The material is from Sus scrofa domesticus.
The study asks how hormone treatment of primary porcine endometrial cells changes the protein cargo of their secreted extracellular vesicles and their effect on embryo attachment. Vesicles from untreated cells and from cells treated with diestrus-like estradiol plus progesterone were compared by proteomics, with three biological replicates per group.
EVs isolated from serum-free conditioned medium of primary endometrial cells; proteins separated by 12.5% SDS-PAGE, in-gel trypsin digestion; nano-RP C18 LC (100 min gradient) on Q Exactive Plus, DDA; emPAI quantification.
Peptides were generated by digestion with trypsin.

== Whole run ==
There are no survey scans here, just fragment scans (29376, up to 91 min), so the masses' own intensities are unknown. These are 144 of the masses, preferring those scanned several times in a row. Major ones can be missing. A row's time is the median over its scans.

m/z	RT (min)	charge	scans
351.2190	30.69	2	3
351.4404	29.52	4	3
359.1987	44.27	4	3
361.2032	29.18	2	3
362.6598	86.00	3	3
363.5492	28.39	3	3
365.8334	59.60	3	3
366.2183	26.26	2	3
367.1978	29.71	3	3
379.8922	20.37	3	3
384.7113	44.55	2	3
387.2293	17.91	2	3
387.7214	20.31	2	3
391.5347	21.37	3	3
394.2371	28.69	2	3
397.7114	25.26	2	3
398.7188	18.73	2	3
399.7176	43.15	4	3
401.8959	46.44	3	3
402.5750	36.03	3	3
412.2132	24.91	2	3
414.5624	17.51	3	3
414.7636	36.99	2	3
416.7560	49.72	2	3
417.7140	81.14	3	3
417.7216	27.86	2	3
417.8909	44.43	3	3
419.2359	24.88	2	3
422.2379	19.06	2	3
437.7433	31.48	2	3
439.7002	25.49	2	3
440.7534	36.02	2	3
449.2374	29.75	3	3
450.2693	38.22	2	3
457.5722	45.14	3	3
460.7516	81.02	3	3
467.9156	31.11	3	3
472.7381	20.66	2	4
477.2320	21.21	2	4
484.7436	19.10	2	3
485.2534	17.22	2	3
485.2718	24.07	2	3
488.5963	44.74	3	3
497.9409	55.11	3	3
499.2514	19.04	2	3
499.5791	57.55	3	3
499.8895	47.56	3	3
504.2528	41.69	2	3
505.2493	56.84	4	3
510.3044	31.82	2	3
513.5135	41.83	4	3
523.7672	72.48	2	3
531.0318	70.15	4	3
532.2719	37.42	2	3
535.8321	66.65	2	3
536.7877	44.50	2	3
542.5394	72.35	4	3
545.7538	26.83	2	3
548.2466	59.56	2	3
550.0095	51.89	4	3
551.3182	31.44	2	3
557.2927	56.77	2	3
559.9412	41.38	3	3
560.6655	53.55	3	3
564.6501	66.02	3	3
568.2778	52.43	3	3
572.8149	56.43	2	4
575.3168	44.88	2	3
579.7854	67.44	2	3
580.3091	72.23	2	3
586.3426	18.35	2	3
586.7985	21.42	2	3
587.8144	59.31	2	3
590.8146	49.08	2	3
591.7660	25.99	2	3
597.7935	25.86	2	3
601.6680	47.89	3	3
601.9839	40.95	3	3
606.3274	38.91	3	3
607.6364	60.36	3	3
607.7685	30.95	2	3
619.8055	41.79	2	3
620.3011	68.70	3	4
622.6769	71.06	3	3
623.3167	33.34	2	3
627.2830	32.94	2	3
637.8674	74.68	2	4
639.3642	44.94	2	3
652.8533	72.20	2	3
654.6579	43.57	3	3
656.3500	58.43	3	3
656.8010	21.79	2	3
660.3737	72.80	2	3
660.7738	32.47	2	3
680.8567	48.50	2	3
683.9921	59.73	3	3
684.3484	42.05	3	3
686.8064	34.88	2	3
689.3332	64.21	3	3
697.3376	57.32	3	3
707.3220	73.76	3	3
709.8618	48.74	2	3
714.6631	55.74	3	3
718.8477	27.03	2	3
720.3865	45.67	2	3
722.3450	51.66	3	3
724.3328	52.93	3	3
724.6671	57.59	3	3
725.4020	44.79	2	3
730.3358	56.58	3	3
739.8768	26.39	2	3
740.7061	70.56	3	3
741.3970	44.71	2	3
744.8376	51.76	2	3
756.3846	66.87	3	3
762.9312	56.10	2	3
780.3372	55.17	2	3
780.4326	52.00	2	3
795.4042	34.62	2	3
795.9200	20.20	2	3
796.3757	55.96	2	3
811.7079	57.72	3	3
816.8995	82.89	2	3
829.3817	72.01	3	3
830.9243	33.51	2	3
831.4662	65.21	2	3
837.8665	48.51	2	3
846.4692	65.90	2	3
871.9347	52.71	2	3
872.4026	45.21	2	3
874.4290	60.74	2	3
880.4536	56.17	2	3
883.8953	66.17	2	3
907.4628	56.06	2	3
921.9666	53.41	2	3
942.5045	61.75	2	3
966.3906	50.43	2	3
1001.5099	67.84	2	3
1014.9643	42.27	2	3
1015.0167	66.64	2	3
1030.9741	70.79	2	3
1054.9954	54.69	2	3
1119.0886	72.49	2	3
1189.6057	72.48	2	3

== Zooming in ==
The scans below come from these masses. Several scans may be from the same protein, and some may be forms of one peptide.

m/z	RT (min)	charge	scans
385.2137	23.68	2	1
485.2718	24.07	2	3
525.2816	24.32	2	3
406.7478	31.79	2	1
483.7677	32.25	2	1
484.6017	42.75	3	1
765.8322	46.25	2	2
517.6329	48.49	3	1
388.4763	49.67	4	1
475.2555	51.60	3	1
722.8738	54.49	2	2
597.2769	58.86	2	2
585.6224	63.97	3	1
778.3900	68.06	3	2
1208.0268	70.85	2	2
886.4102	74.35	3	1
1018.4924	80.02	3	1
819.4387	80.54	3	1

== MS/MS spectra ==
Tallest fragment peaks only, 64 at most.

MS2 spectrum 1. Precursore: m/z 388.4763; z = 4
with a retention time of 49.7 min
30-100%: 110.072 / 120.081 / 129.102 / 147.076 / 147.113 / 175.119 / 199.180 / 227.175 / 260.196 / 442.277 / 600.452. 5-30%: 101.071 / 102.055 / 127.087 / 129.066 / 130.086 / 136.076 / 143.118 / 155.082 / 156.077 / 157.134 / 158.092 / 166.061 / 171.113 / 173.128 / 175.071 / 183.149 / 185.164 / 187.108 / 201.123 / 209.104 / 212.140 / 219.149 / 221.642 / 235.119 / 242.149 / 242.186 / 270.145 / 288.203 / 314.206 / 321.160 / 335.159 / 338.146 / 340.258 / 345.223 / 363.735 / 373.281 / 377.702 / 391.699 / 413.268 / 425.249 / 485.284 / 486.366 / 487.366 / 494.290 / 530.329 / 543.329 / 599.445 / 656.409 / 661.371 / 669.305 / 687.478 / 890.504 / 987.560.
Annotation:
mz,ion
175.12,y1
288.20,y2
345.22,y3
442.28,y4
221.64,y4^2+
543.33,y5
656.41,y6
494.29,y9^2+
227.18,b2
661.37,b6
158.09,y1-NH3
425.25,y4-NH3
485.28,y9-H2O^2+
199.18,a2
338.15,internal AEH
102.06,imm. E
110.07,imm. H
Candidates, best first:
#1 LIAEHPPHLTPGIR - 99%
Source protein: Phosphoserine phosphatase (PSPH, D0G7E3)

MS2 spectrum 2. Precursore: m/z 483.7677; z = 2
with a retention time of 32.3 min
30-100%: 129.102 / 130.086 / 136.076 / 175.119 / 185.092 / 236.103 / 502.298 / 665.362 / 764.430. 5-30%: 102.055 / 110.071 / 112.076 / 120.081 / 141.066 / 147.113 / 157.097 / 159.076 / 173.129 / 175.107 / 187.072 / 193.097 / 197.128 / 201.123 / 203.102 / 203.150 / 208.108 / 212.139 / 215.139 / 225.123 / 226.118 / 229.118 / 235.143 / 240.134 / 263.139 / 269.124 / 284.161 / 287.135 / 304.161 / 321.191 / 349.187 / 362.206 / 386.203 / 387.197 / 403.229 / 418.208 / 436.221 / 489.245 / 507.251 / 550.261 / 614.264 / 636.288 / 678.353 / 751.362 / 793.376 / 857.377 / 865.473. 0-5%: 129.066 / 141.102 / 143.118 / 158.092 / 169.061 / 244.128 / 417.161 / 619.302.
Annotation:
mz,ion
175.12,y1
304.16,y2
403.23,y3
502.30,y4
665.36,y5
764.43,y6
865.47,y7
203.10,b2
158.09,y1-NH3
287.14,y2-NH3
386.20,y3-NH3
185.09,b2-H2O
284.16,b3-H2O
175.11,a2
362.21,internal VYV
102.06,imm. E
136.08,imm. Y
Candidates, best first:
#1 TTVYVVER - 99%
Source protein: Cysteine-rich and transmembrane domain-containing protein 1 (CYSTM1, A0A4X1SDG5)

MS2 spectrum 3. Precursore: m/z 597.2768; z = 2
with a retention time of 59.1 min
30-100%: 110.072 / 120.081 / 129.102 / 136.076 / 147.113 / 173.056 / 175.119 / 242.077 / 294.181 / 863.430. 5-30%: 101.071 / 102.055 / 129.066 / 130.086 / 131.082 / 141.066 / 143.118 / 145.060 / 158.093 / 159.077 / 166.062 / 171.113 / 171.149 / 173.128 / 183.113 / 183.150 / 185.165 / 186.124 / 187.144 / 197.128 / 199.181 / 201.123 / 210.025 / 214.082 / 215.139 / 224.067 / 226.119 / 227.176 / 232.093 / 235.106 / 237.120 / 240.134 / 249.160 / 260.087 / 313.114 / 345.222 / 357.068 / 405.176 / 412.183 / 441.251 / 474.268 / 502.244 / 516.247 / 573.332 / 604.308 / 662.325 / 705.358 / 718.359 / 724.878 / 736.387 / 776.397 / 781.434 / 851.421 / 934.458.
Annotation:
mz,ion
147.11,y1
294.18,y2
441.25,y3
604.31,y4
705.36,y5
776.40,y6
863.43,y7
934.46,y8
173.06,b2
260.09,b3
129.10,y1-H2O
130.09,y1-NH3
502.24,y9-H2O^2+
242.08,b3-H2O
313.11,b4-H2O
145.06,a2
232.09,a3
131.08,internal SA-CO
141.07,internal SA-H2O
159.08,internal SA
412.18,internal TYF
120.08,imm. F
136.08,imm. Y
Candidates, best first:
#1 DGSASATYFFK - 99%
Source protein: Platelet-activating factor acetylhydrolase (PLA2G7, A0A0B8RVL5)

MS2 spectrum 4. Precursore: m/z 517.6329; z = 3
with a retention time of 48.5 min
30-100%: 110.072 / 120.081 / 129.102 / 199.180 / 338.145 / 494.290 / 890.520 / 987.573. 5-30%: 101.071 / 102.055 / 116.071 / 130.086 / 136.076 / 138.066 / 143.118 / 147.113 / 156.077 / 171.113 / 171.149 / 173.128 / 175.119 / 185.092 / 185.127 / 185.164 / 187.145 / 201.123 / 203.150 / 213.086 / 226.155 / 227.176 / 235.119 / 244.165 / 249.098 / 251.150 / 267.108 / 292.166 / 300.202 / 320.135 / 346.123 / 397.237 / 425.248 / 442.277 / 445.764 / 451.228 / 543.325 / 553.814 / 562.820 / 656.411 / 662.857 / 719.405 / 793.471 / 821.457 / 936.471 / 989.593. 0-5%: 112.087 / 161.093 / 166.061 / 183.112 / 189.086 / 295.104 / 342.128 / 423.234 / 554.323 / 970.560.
The same neutral mass as scan 1, at another charge. Shared peaks include that scan's b2, y1, y4, y5, y6 and y9^2+.
Annotation:
mz,ion
175.12,y1
442.28,y4
543.33,y5
656.41,y6
793.47,y7
397.24,y7^2+
890.52,y8
445.76,y8^2+
987.57,y9
494.29,y9^2+
562.82,y10^2+
662.86,y12^2+
719.41,y13^2+
227.18,b2
425.25,y4-NH3
553.81,y10-H2O^2+
199.18,a2
143.12,internal GI-CO
171.11,internal GI
185.13,internal IA
235.12,internal HP
249.10,internal EH-H2O
251.15,internal HL
267.11,internal EH
320.14,internal AEH-H2O
338.15,internal AEH
451.23,internal IAEH
102.06,imm. E
110.07,imm. H
112.09,imm. R-NH3
Candidates, best first:
#1 LIAEHPPHLTPGIR - 99%
Source protein: Phosphoserine phosphatase (PSPH, D0G7E3)

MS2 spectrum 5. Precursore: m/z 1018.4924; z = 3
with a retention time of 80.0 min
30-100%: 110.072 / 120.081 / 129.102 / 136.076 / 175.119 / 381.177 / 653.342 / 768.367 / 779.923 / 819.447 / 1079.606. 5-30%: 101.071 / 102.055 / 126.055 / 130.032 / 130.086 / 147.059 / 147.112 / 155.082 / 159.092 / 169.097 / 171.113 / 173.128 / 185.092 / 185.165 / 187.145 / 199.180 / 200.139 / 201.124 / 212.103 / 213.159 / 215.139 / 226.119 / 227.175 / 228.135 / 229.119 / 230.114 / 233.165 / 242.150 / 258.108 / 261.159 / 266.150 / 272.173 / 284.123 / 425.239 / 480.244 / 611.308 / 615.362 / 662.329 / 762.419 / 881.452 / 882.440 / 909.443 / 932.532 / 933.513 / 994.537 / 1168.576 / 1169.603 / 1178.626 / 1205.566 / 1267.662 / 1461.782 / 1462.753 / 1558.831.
Annotation:
mz,ion
175.12,y1
615.36,y6
762.42,y7
819.45,y8
932.53,y9
1079.61,y10
1461.78,y14
1558.83,y15
779.92,y15^2+
213.16,b2
185.17,a2
212.10,internal GAT-H2O
230.11,internal GAT
266.15,internal PPA
284.12,internal PAD
381.18,internal PPAD
480.24,internal PPADV
102.06,imm. E
120.08,imm. F
Candidates, best first:
#1 IVMIGDGATDM[+15.9949]EAC[+71.0371]PPADVFIGFGGNVIR as its M+1 isotope - 50%
#2 IVM[+15.9949]IGDGATDMEAC[+71.0371]PPADVFIGFGGNVIR as its M+1 isotope - 40%
Same sequence; the site is what is uncertain.
Source protein: Phosphoserine phosphatase (PSPH, D0G7E3)

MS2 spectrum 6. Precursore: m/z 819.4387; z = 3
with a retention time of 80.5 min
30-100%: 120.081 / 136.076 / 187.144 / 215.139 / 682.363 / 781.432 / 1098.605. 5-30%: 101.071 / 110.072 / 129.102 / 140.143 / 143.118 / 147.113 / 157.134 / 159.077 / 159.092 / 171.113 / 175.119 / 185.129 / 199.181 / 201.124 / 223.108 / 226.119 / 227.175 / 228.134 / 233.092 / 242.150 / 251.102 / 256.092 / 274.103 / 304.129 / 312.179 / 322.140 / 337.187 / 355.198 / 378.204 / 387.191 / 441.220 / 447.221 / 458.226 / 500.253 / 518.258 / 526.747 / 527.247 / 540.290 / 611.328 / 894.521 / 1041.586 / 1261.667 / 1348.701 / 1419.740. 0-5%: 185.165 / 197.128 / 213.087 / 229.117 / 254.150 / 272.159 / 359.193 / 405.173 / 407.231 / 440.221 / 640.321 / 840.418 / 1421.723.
Annotation:
mz,ion
175.12,y1
312.18,y2
441.22,y3
540.29,y4
611.33,y5
682.36,y6
781.43,y7
894.52,y8
1041.59,y9
1098.61,y10
1261.67,y11
1348.70,y12
1419.74,y13
215.14,b2
378.20,b3
197.13,b2-H2O
447.22,b4-H2O
518.26,b5-H2O
187.14,a2
143.12,internal IG-CO
157.13,internal AI-CO
159.08,internal SA
171.11,internal IG
185.13,internal AI
201.12,internal DL-CO
223.11,internal YS-CO
229.12,internal DL
233.09,internal YS-H2O
242.15,internal AIG
251.10,internal YS
254.15,internal SAI-H2O
256.09,internal GTD-H2O
272.16,internal SAI
274.10,internal GTD
304.13,internal YSA-H2O
322.14,internal YSA
110.07,imm. H
120.08,imm. F
136.08,imm. Y
Candidates, best first:
#1 TIYSAIGTDLASYGFIVAAVEHR as its M+2 isotope - 90%
Source protein: Platelet-activating factor acetylhydrolase (PLA2G7, A0A0B8RVL5)

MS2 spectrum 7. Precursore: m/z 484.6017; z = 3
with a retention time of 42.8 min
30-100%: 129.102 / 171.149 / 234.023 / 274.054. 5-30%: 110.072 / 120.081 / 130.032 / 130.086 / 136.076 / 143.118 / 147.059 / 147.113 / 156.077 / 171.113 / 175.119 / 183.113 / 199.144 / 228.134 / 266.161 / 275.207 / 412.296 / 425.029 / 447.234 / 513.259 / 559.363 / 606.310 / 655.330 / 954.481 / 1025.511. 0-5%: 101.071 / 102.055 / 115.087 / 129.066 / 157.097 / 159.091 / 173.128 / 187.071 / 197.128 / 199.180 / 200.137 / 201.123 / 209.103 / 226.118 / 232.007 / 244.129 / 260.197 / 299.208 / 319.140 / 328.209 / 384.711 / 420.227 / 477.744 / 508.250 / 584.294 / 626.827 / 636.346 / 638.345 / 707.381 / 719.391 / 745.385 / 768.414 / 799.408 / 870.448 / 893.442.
Annotation:
mz,ion
147.11,y1
275.21,y2
606.31,y5
719.39,y6
893.44,y7
626.83,y10^2+
200.14,b2
299.21,b3
412.30,b4
559.36,b5
129.10,y1-H2O
130.09,y1-NH3
183.11,b2-NH3
102.06,imm. E
120.08,imm. F
Candidates, best first:
#1 KAVLFC[+71.0371]LSEDKK - 90%
Source protein: Cofilin-1 (CFL1, P10668)
Probably co-isolated: VVAGVANALAHKYH (3+, m/z 483.94): y1 156.08, b2 199.14, y2 319.14, y3 447.23, y4 584.29, y5 655.33, y6 768.41

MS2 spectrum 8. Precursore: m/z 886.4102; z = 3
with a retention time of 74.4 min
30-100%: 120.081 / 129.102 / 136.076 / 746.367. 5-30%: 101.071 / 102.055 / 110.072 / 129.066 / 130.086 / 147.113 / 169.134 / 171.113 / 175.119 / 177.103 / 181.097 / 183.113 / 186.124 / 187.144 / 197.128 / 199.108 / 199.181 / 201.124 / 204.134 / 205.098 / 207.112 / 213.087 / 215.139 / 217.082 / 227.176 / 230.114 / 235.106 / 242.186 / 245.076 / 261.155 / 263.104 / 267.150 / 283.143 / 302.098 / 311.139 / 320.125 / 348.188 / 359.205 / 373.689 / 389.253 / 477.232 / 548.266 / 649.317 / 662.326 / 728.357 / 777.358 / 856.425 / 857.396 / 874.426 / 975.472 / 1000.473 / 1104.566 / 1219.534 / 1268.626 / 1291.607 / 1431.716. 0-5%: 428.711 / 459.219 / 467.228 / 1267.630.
Annotation:
mz,ion
147.11,y1
204.13,y2
261.16,y3
348.19,y4
477.23,y5
548.27,y6
649.32,y7
746.37,y8
373.69,y8^2+
874.43,y9
975.47,y10
1219.53,y12
242.19,b2
389.25,b3
1000.47,b8
1291.61,b11
777.36,b13^2+
129.10,y1-H2O
130.09,y1-NH3
459.22,y5-H2O
230.11,y5-H2O^2+
728.36,y8-H2O
856.43,y9-H2O
857.40,y9-NH3
428.71,y9-H2O^2+
186.12,b3-H2O^2+
129.07,internal AG
171.11,internal PT-CO
177.10,internal GF-CO
181.10,internal PT-H2O
199.11,internal PT
205.10,internal GF
207.11,internal YA-CO
217.08,internal ES
235.11,internal YA
245.08,internal DE
263.10,internal FN(+0.98)
283.14,internal FY-CO
302.10,internal N(+0.98)GE
311.14,internal FY
320.13,internal FN(+0.98)G
101.07,imm. Q
102.06,imm. E
120.08,imm. F
136.08,imm. Y
Candidates, best first:
#1 LKFYFN(+0.98)GEYAGFDETQPTAESGGK - 90%
Source protein: Phosphoserine phosphatase (PSPH, D0G7E3)

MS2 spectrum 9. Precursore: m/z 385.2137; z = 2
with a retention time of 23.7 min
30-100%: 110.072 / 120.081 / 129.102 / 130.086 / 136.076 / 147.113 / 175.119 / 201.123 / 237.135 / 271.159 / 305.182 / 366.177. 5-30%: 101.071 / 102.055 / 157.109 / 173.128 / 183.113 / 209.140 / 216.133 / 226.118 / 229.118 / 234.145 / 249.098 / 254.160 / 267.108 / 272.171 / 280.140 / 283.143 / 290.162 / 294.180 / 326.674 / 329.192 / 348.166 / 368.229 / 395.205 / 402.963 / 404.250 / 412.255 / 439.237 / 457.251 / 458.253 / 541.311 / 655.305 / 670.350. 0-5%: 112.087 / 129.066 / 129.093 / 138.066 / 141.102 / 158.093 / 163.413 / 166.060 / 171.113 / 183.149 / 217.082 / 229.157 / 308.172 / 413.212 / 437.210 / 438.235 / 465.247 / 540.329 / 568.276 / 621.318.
Annotation:
mz,ion
147.11,y1
234.15,y2
305.18,y3
404.25,y4
541.31,y5
271.16,y5^2+
670.35,y6
229.12,b2
366.18,b3
465.25,b4
129.10,y1-H2O
130.09,y1-NH3
216.13,y2-H2O
326.67,y6-H2O^2+
348.17,b3-H2O
201.12,a2
171.11,internal VA
209.14,internal HV-CO
237.14,internal HV
249.10,internal EH-H2O
267.11,internal EH
308.17,internal HVA
395.21,internal HVAS
102.06,imm. E
110.07,imm. H
Candidates, best first:
#1 VEHVASK - 99%
Source protein: Phosphoserine phosphatase (PSPH, D0G7E3)

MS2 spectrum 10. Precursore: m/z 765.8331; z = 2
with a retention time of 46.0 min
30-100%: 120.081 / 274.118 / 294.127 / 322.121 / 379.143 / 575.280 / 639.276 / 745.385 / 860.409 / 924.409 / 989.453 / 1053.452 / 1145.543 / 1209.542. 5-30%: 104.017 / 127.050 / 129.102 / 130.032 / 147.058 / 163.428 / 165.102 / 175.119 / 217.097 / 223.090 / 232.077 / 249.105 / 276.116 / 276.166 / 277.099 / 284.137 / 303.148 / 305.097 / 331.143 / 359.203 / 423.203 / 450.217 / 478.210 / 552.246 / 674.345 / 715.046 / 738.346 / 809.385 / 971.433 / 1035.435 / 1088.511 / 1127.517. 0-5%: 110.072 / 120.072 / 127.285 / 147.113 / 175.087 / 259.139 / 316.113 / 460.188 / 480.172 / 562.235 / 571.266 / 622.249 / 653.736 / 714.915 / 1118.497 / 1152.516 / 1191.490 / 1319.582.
Annotation:
mz,ion
175.12,y1
276.17,y2
423.20,y3
552.25,y4
639.28,y5
738.35,y6
809.39,y7
924.41,y8
1053.45,y9
1152.52,y10
1209.54,y11
322.12,b2
379.14,b3
478.21,b4
259.14,y2-NH3
359.20,y3-CH4SO
575.28,y5-CH4SO
622.25,y5-NH3
674.35,y6-CH4SO
745.39,y7-CH4SO
860.41,y8-CH4SO
989.45,y9-CH4SO
1035.44,y9-H2O
1145.54,y11-CH4SO
1319.58,y12-CH4SO
294.13,a2
450.22,a4
232.08,internal C[+71.0371]G
316.11,internal EDA
331.14,internal C[+71.0371]GV
460.19,internal C[+71.0371]GVE
120.08,imm. F
Candidates, best first:
#1 FC[+71.0371]GVEDAVSEM[+15.9949]TR - 90%
Source protein: Phosphoserine phosphatase (PSPH, D0G7E3)

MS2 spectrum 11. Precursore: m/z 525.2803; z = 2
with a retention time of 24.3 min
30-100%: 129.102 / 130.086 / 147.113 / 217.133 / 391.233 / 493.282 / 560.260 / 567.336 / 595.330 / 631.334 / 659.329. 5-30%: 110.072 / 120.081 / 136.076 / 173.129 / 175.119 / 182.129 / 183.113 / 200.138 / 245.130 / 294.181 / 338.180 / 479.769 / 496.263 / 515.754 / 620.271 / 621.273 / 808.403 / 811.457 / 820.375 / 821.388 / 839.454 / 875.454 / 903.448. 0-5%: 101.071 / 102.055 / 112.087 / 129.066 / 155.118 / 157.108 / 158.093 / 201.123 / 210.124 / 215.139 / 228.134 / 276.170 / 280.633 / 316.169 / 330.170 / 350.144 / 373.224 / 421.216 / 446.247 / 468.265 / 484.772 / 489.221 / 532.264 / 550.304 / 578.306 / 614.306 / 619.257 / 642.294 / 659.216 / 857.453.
Annotation:
mz,ion
147.11,y1
294.18,y2
391.23,y3
489.22,b5
560.26,b6
280.63,b6^2+
659.33,b7
330.17,b7^2+
903.45,b9
129.10,y1-H2O
130.09,y1-NH3
276.17,y2-H2O
373.22,y3-H2O
496.26,b6-CH4SO
595.33,b7-CH4SO
839.45,b9-CH4SO
532.26,a6
631.33,a7
875.45,a9
493.28,precursor-CH4SO^2+
228.13,internal GAV
112.09,imm. R-NH3
120.08,imm. F
Candidates, best first:
#1 RAM(+15.99)GGAVPFK - 98%
Source protein: Phosphoserine phosphatase (PSPH, D0G7E3)

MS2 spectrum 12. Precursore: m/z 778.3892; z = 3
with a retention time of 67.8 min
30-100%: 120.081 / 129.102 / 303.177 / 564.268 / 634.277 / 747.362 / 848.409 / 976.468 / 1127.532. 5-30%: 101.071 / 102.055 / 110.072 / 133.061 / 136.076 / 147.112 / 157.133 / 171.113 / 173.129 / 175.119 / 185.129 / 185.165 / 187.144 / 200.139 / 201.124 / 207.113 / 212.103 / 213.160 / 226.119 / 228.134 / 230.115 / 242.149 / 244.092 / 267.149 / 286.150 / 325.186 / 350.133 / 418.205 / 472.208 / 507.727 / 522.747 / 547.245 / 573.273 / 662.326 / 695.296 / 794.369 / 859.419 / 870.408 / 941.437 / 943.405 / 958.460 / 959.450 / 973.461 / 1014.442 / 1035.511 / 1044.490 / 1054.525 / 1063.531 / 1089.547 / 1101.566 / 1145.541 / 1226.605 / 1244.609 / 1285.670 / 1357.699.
Annotation:
mz,ion
175.12,y1
303.18,y2
418.21,y3
547.25,y4
634.28,y5
747.36,y6
848.41,y7
976.47,y8
1089.55,y9
185.13,b2
859.42,b8
973.46,b10
1044.49,b11
522.75,b11^2+
1145.54,b12
573.27,b12^2+
1244.61,b13
1357.70,b14
286.15,y2-NH3
958.46,y8-H2O
959.45,y8-NH3
1127.53,b12-H2O
564.27,b12-H2O^2+
1226.61,b13-H2O
157.13,a2
171.11,internal AV
173.13,internal TV-CO
185.17,internal VL-CO
201.12,internal TV
212.10,internal QT-H2O
213.16,internal VL
230.12,internal QT
242.15,internal LQ
244.09,internal DQ
101.07,imm. Q
102.06,imm. E
110.07,imm. H
120.08,imm. F
Candidates, best first:
#1 IAVM(+15.99)GHSFGGATVLQTLSEDQR - 99%
Source protein: Platelet-activating factor acetylhydrolase (PLA2G7, A0A0B8RVL5)

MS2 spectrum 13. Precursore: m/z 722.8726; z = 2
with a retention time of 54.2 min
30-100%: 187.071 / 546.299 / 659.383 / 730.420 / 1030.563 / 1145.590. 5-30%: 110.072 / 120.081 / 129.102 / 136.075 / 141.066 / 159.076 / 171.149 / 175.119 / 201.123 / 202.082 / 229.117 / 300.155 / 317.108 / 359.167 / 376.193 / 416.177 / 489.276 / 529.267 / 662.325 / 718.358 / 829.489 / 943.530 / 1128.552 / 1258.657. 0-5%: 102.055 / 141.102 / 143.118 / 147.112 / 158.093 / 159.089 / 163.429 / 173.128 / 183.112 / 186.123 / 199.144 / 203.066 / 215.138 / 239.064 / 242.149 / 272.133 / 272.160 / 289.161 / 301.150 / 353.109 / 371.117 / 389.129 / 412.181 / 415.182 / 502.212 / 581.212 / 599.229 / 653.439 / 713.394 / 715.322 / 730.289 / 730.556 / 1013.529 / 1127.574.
Annotation:
mz,ion
175.12,y1
289.16,y2
376.19,y3
489.28,y4
546.30,y5
659.38,y6
730.42,y7
829.49,y8
943.53,y9
1030.56,y10
1145.59,y11
187.07,b2
300.16,b3
415.18,b4
502.21,b5
715.32,b7
158.09,y1-NH3
272.13,y2-NH3
359.17,y3-NH3
529.27,y5-NH3
713.39,y7-NH3
1013.53,y10-NH3
1127.57,y11-H2O
1128.55,y11-NH3
599.23,b6-NH3
159.08,a2
272.16,a3
173.13,internal LS-CO
183.11,internal LS-H2O
201.12,internal LS
202.08,internal SN
203.07,internal DS
229.12,internal ID
242.15,internal ALG
301.15,internal SNV
317.11,internal DSN
416.18,internal DSNV
102.06,imm. E
Candidates, best first:
#1 GEIDSNVALGLSNR - 99%
Source protein: Platelet-activating factor acetylhydrolase (PLA2G7, A0A0B8RVL5)

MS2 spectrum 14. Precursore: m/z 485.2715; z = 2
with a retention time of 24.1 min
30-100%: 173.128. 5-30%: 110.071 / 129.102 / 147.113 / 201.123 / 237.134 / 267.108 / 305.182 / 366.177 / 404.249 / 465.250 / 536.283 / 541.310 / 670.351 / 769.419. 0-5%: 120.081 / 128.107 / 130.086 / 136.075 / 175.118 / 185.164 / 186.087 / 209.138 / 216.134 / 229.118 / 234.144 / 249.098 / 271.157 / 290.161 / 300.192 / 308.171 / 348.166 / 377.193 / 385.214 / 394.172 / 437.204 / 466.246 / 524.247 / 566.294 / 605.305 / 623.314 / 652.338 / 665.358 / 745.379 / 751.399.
Against scan 9, this peptide measures about 200.12 Da heavier. Recurring here: scan 9's y1, y2, y3, y4, y5, y5^2+ and y6. Moved by the same mass: that scan's b3 to 566.29 (b5 here), b4 to 665.36 (b6 here).
Annotation:
mz,ion
147.11,y1
234.14,y2
305.18,y3
404.25,y4
541.31,y5
271.16,y5^2+
670.35,y6
769.42,y7
385.21,y7^2+
201.12,b2
300.19,b3
566.29,b5
665.36,b6
129.10,y1-H2O
130.09,y1-NH3
216.13,y2-H2O
652.34,y6-H2O
173.13,a2
209.14,internal HV-CO
229.12,internal VE
237.13,internal HV
249.10,internal EH-H2O
267.11,internal EH
308.17,internal HVA
348.17,internal VEH-H2O
366.18,internal VEH
110.07,imm. H
Candidates, best first:
#1 SIVEHVASK - 99%
Source protein: Phosphoserine phosphatase (PSPH, D0G7E3)

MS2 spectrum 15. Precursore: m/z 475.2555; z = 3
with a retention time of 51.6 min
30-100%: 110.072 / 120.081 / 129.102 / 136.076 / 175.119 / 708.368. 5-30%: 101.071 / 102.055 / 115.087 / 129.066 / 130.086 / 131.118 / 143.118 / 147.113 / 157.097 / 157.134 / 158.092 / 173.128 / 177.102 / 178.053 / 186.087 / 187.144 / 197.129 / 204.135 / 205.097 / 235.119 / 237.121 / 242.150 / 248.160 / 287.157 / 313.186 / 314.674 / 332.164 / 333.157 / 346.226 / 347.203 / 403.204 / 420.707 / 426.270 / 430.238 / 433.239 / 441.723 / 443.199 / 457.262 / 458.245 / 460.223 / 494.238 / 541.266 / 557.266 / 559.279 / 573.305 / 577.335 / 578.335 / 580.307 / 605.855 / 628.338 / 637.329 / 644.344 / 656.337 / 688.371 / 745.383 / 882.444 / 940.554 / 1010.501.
Annotation:
mz,ion
147.11,y1
248.16,y2
433.24,y4
580.31,y5
637.33,y6
708.37,y7
242.15,b2
313.19,b3
426.27,b4
573.31,b5
644.34,b6
129.10,y1-H2O
130.09,y1-NH3
332.16,internal ALM(+15.99)
333.16,internal FGQ
460.22,internal QALM(+15.99)
101.07,imm. Q
120.08,imm. F
Candidates, best first:
#1 IQALM(+15.99)AAAGFGQTK as its M+1 isotope - 99%
Source protein: Platelet-activating factor acetylhydrolase (PLA2G7, A0A0B8RVL5)

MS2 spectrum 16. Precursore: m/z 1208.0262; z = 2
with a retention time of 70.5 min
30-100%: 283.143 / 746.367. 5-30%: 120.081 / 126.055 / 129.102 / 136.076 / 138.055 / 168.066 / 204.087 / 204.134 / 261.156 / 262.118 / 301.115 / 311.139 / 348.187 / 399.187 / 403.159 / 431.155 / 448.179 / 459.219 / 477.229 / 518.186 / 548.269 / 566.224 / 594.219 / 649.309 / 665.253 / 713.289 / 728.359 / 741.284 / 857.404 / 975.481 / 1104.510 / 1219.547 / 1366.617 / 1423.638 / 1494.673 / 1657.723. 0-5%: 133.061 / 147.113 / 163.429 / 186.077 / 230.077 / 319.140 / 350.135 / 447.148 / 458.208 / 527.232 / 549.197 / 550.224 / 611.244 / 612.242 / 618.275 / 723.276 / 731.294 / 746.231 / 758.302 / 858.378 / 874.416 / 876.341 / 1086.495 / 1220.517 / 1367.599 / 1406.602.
Against scan 8, this peptide measures about 242.17 Da lighter. The peaks in common include that scan's y4, y5, y6, y7, y8, y9, y10 and y12. Moved by the same mass: scan 8's b8 to 758.30 (b6 here).
Annotation:
mz,ion
147.11,y1
204.13,y2
261.16,y3
348.19,y4
477.23,y5
548.27,y6
649.31,y7
746.37,y8
874.42,y9
975.48,y10
1104.51,y11
1219.55,y12
1366.62,y13
1423.64,y14
1494.67,y15
1657.72,y16
311.14,b2
458.21,b3
758.30,b6
129.10,y1-H2O
459.22,y5-H2O
728.36,y8-H2O
857.40,y9-NH3
1086.50,y11-H2O
1406.60,y14-NH3
612.24,b5-NH3
741.28,b6-NH3
283.14,a2
262.12,internal FN
301.12,internal NGE
319.14,internal FNG
350.14,internal GEY
399.19,internal PTAE
448.18,internal FNGE
120.08,imm. F
136.08,imm. Y
Candidates, best first:
#1 FYFNGEYAGFDETQPTAESGGK - 99%
Source protein: Phosphoserine phosphatase (PSPH, D0G7E3)

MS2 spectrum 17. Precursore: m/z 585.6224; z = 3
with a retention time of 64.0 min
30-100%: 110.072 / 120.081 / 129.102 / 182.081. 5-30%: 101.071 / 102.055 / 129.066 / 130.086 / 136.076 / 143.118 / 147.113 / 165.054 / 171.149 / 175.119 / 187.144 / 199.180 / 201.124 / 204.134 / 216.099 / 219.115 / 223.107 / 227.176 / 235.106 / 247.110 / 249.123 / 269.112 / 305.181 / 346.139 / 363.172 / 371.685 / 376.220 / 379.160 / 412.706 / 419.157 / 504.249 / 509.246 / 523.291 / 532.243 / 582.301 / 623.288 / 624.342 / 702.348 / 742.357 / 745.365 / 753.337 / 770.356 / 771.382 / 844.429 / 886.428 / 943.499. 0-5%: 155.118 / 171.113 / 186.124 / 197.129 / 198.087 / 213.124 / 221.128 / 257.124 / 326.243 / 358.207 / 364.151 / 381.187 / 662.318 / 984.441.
Annotation:
mz,ion
147.11,y1
204.13,y2
305.18,y3
376.22,y4
523.29,y5
886.43,y8
381.19,b4
509.25,b5
623.29,b6
770.36,b7
129.10,y1-H2O
130.09,y1-NH3
186.12,y2-H2O
358.21,y4-H2O
753.34,b7-NH3
742.36,a7
221.13,internal FT-CO
249.12,internal FT
346.14,internal DFT-H2O
364.15,internal DFT
101.07,imm. Q
110.07,imm. H
120.08,imm. F
Candidates, best first:
#1 GSVHQNFVDFTFATGK - 99%
Source protein: Platelet-activating factor acetylhydrolase (PLA2G7, A0A0B8RVL5)

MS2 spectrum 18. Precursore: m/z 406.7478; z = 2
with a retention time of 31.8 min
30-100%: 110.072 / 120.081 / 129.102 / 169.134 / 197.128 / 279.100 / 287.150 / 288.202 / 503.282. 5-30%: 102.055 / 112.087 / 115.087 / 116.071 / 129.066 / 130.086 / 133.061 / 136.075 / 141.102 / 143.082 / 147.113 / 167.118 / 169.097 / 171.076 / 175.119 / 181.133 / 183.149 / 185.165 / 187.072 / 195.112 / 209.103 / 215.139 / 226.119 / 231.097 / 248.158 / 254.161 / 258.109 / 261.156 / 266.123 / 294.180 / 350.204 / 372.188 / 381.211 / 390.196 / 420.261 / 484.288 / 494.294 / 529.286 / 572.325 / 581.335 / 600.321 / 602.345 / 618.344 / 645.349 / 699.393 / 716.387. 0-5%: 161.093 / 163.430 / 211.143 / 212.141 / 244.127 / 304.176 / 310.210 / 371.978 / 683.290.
Annotation:
mz,ion
147.11,y1
261.16,y2
390.20,y3
503.28,y4
602.35,y5
699.39,y6
350.20,y6^2+
211.14,b2
310.21,b3
129.10,y1-H2O
130.09,y1-NH3
244.13,y2-NH3
372.19,y3-H2O
183.15,a2
102.06,imm. E
Candidates, best first:
#1 LPVIENK - 98%
Source protein: Plasminogen (A0A8D1QH91)

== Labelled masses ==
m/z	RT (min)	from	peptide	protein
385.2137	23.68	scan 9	VEHVASK	PSPH
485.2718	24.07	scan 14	SIVEHVASK	PSPH
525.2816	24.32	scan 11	RAM(+15.99)GGAVPFK	PSPH
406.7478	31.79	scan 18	LPVIENK	Plasminogen (A0A8D1QH91)
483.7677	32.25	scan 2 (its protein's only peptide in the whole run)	TTVYVVER	CYSTM1 (rests on one peptide)
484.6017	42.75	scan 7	KAVLFC[+71.0371]LSEDKK	CFL1
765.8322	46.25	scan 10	FC[+71.0371]GVEDAVSEM[+15.9949]TR	PSPH
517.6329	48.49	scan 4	LIAEHPPHLTPGIR	PSPH
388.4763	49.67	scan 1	LIAEHPPHLTPGIR	PSPH
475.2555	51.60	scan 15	IQALM(+15.99)AAAGFGQTK as its M+1 isotope	PLA2G7
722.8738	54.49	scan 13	GEIDSNVALGLSNR	PLA2G7
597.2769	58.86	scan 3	DGSASATYFFK	PLA2G7
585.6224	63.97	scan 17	GSVHQNFVDFTFATGK	PLA2G7
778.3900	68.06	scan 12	IAVM(+15.99)GHSFGGATVLQTLSEDQR	PLA2G7
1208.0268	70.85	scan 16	FYFNGEYAGFDETQPTAESGGK	PSPH
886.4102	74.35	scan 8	LKFYFN(+0.98)GEYAGFDETQPTAESGGK	PSPH
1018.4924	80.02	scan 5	IVMIGDGATDM[+15.9949]EAC[+71.0371]PPADVFIGFGGNVIR as its M+1 isotope (site uncertain)	PSPH
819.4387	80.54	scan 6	TIYSAIGTDLASYGFIVAAVEHR as its M+2 isotope	PLA2G7

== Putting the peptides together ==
- Scans 1, 4, 5, 8, 9, 10, 11, 14 and 16: 8 peptides of Phosphoserine phosphatase (PSPH, D0G7E3). These scans cover residues 43-65, 85-98, 120-128, 141-164 and 180-208 of its 231 residues.
- Scans 3, 6, 12, 13, 15 and 17: 6 peptides of Platelet-activating factor acetylhydrolase (PLA2G7, A0A0B8RVL5). These scans cover residues 42-55, 158-191, 268-289, 349-364 and 374-387 of its 436 residues.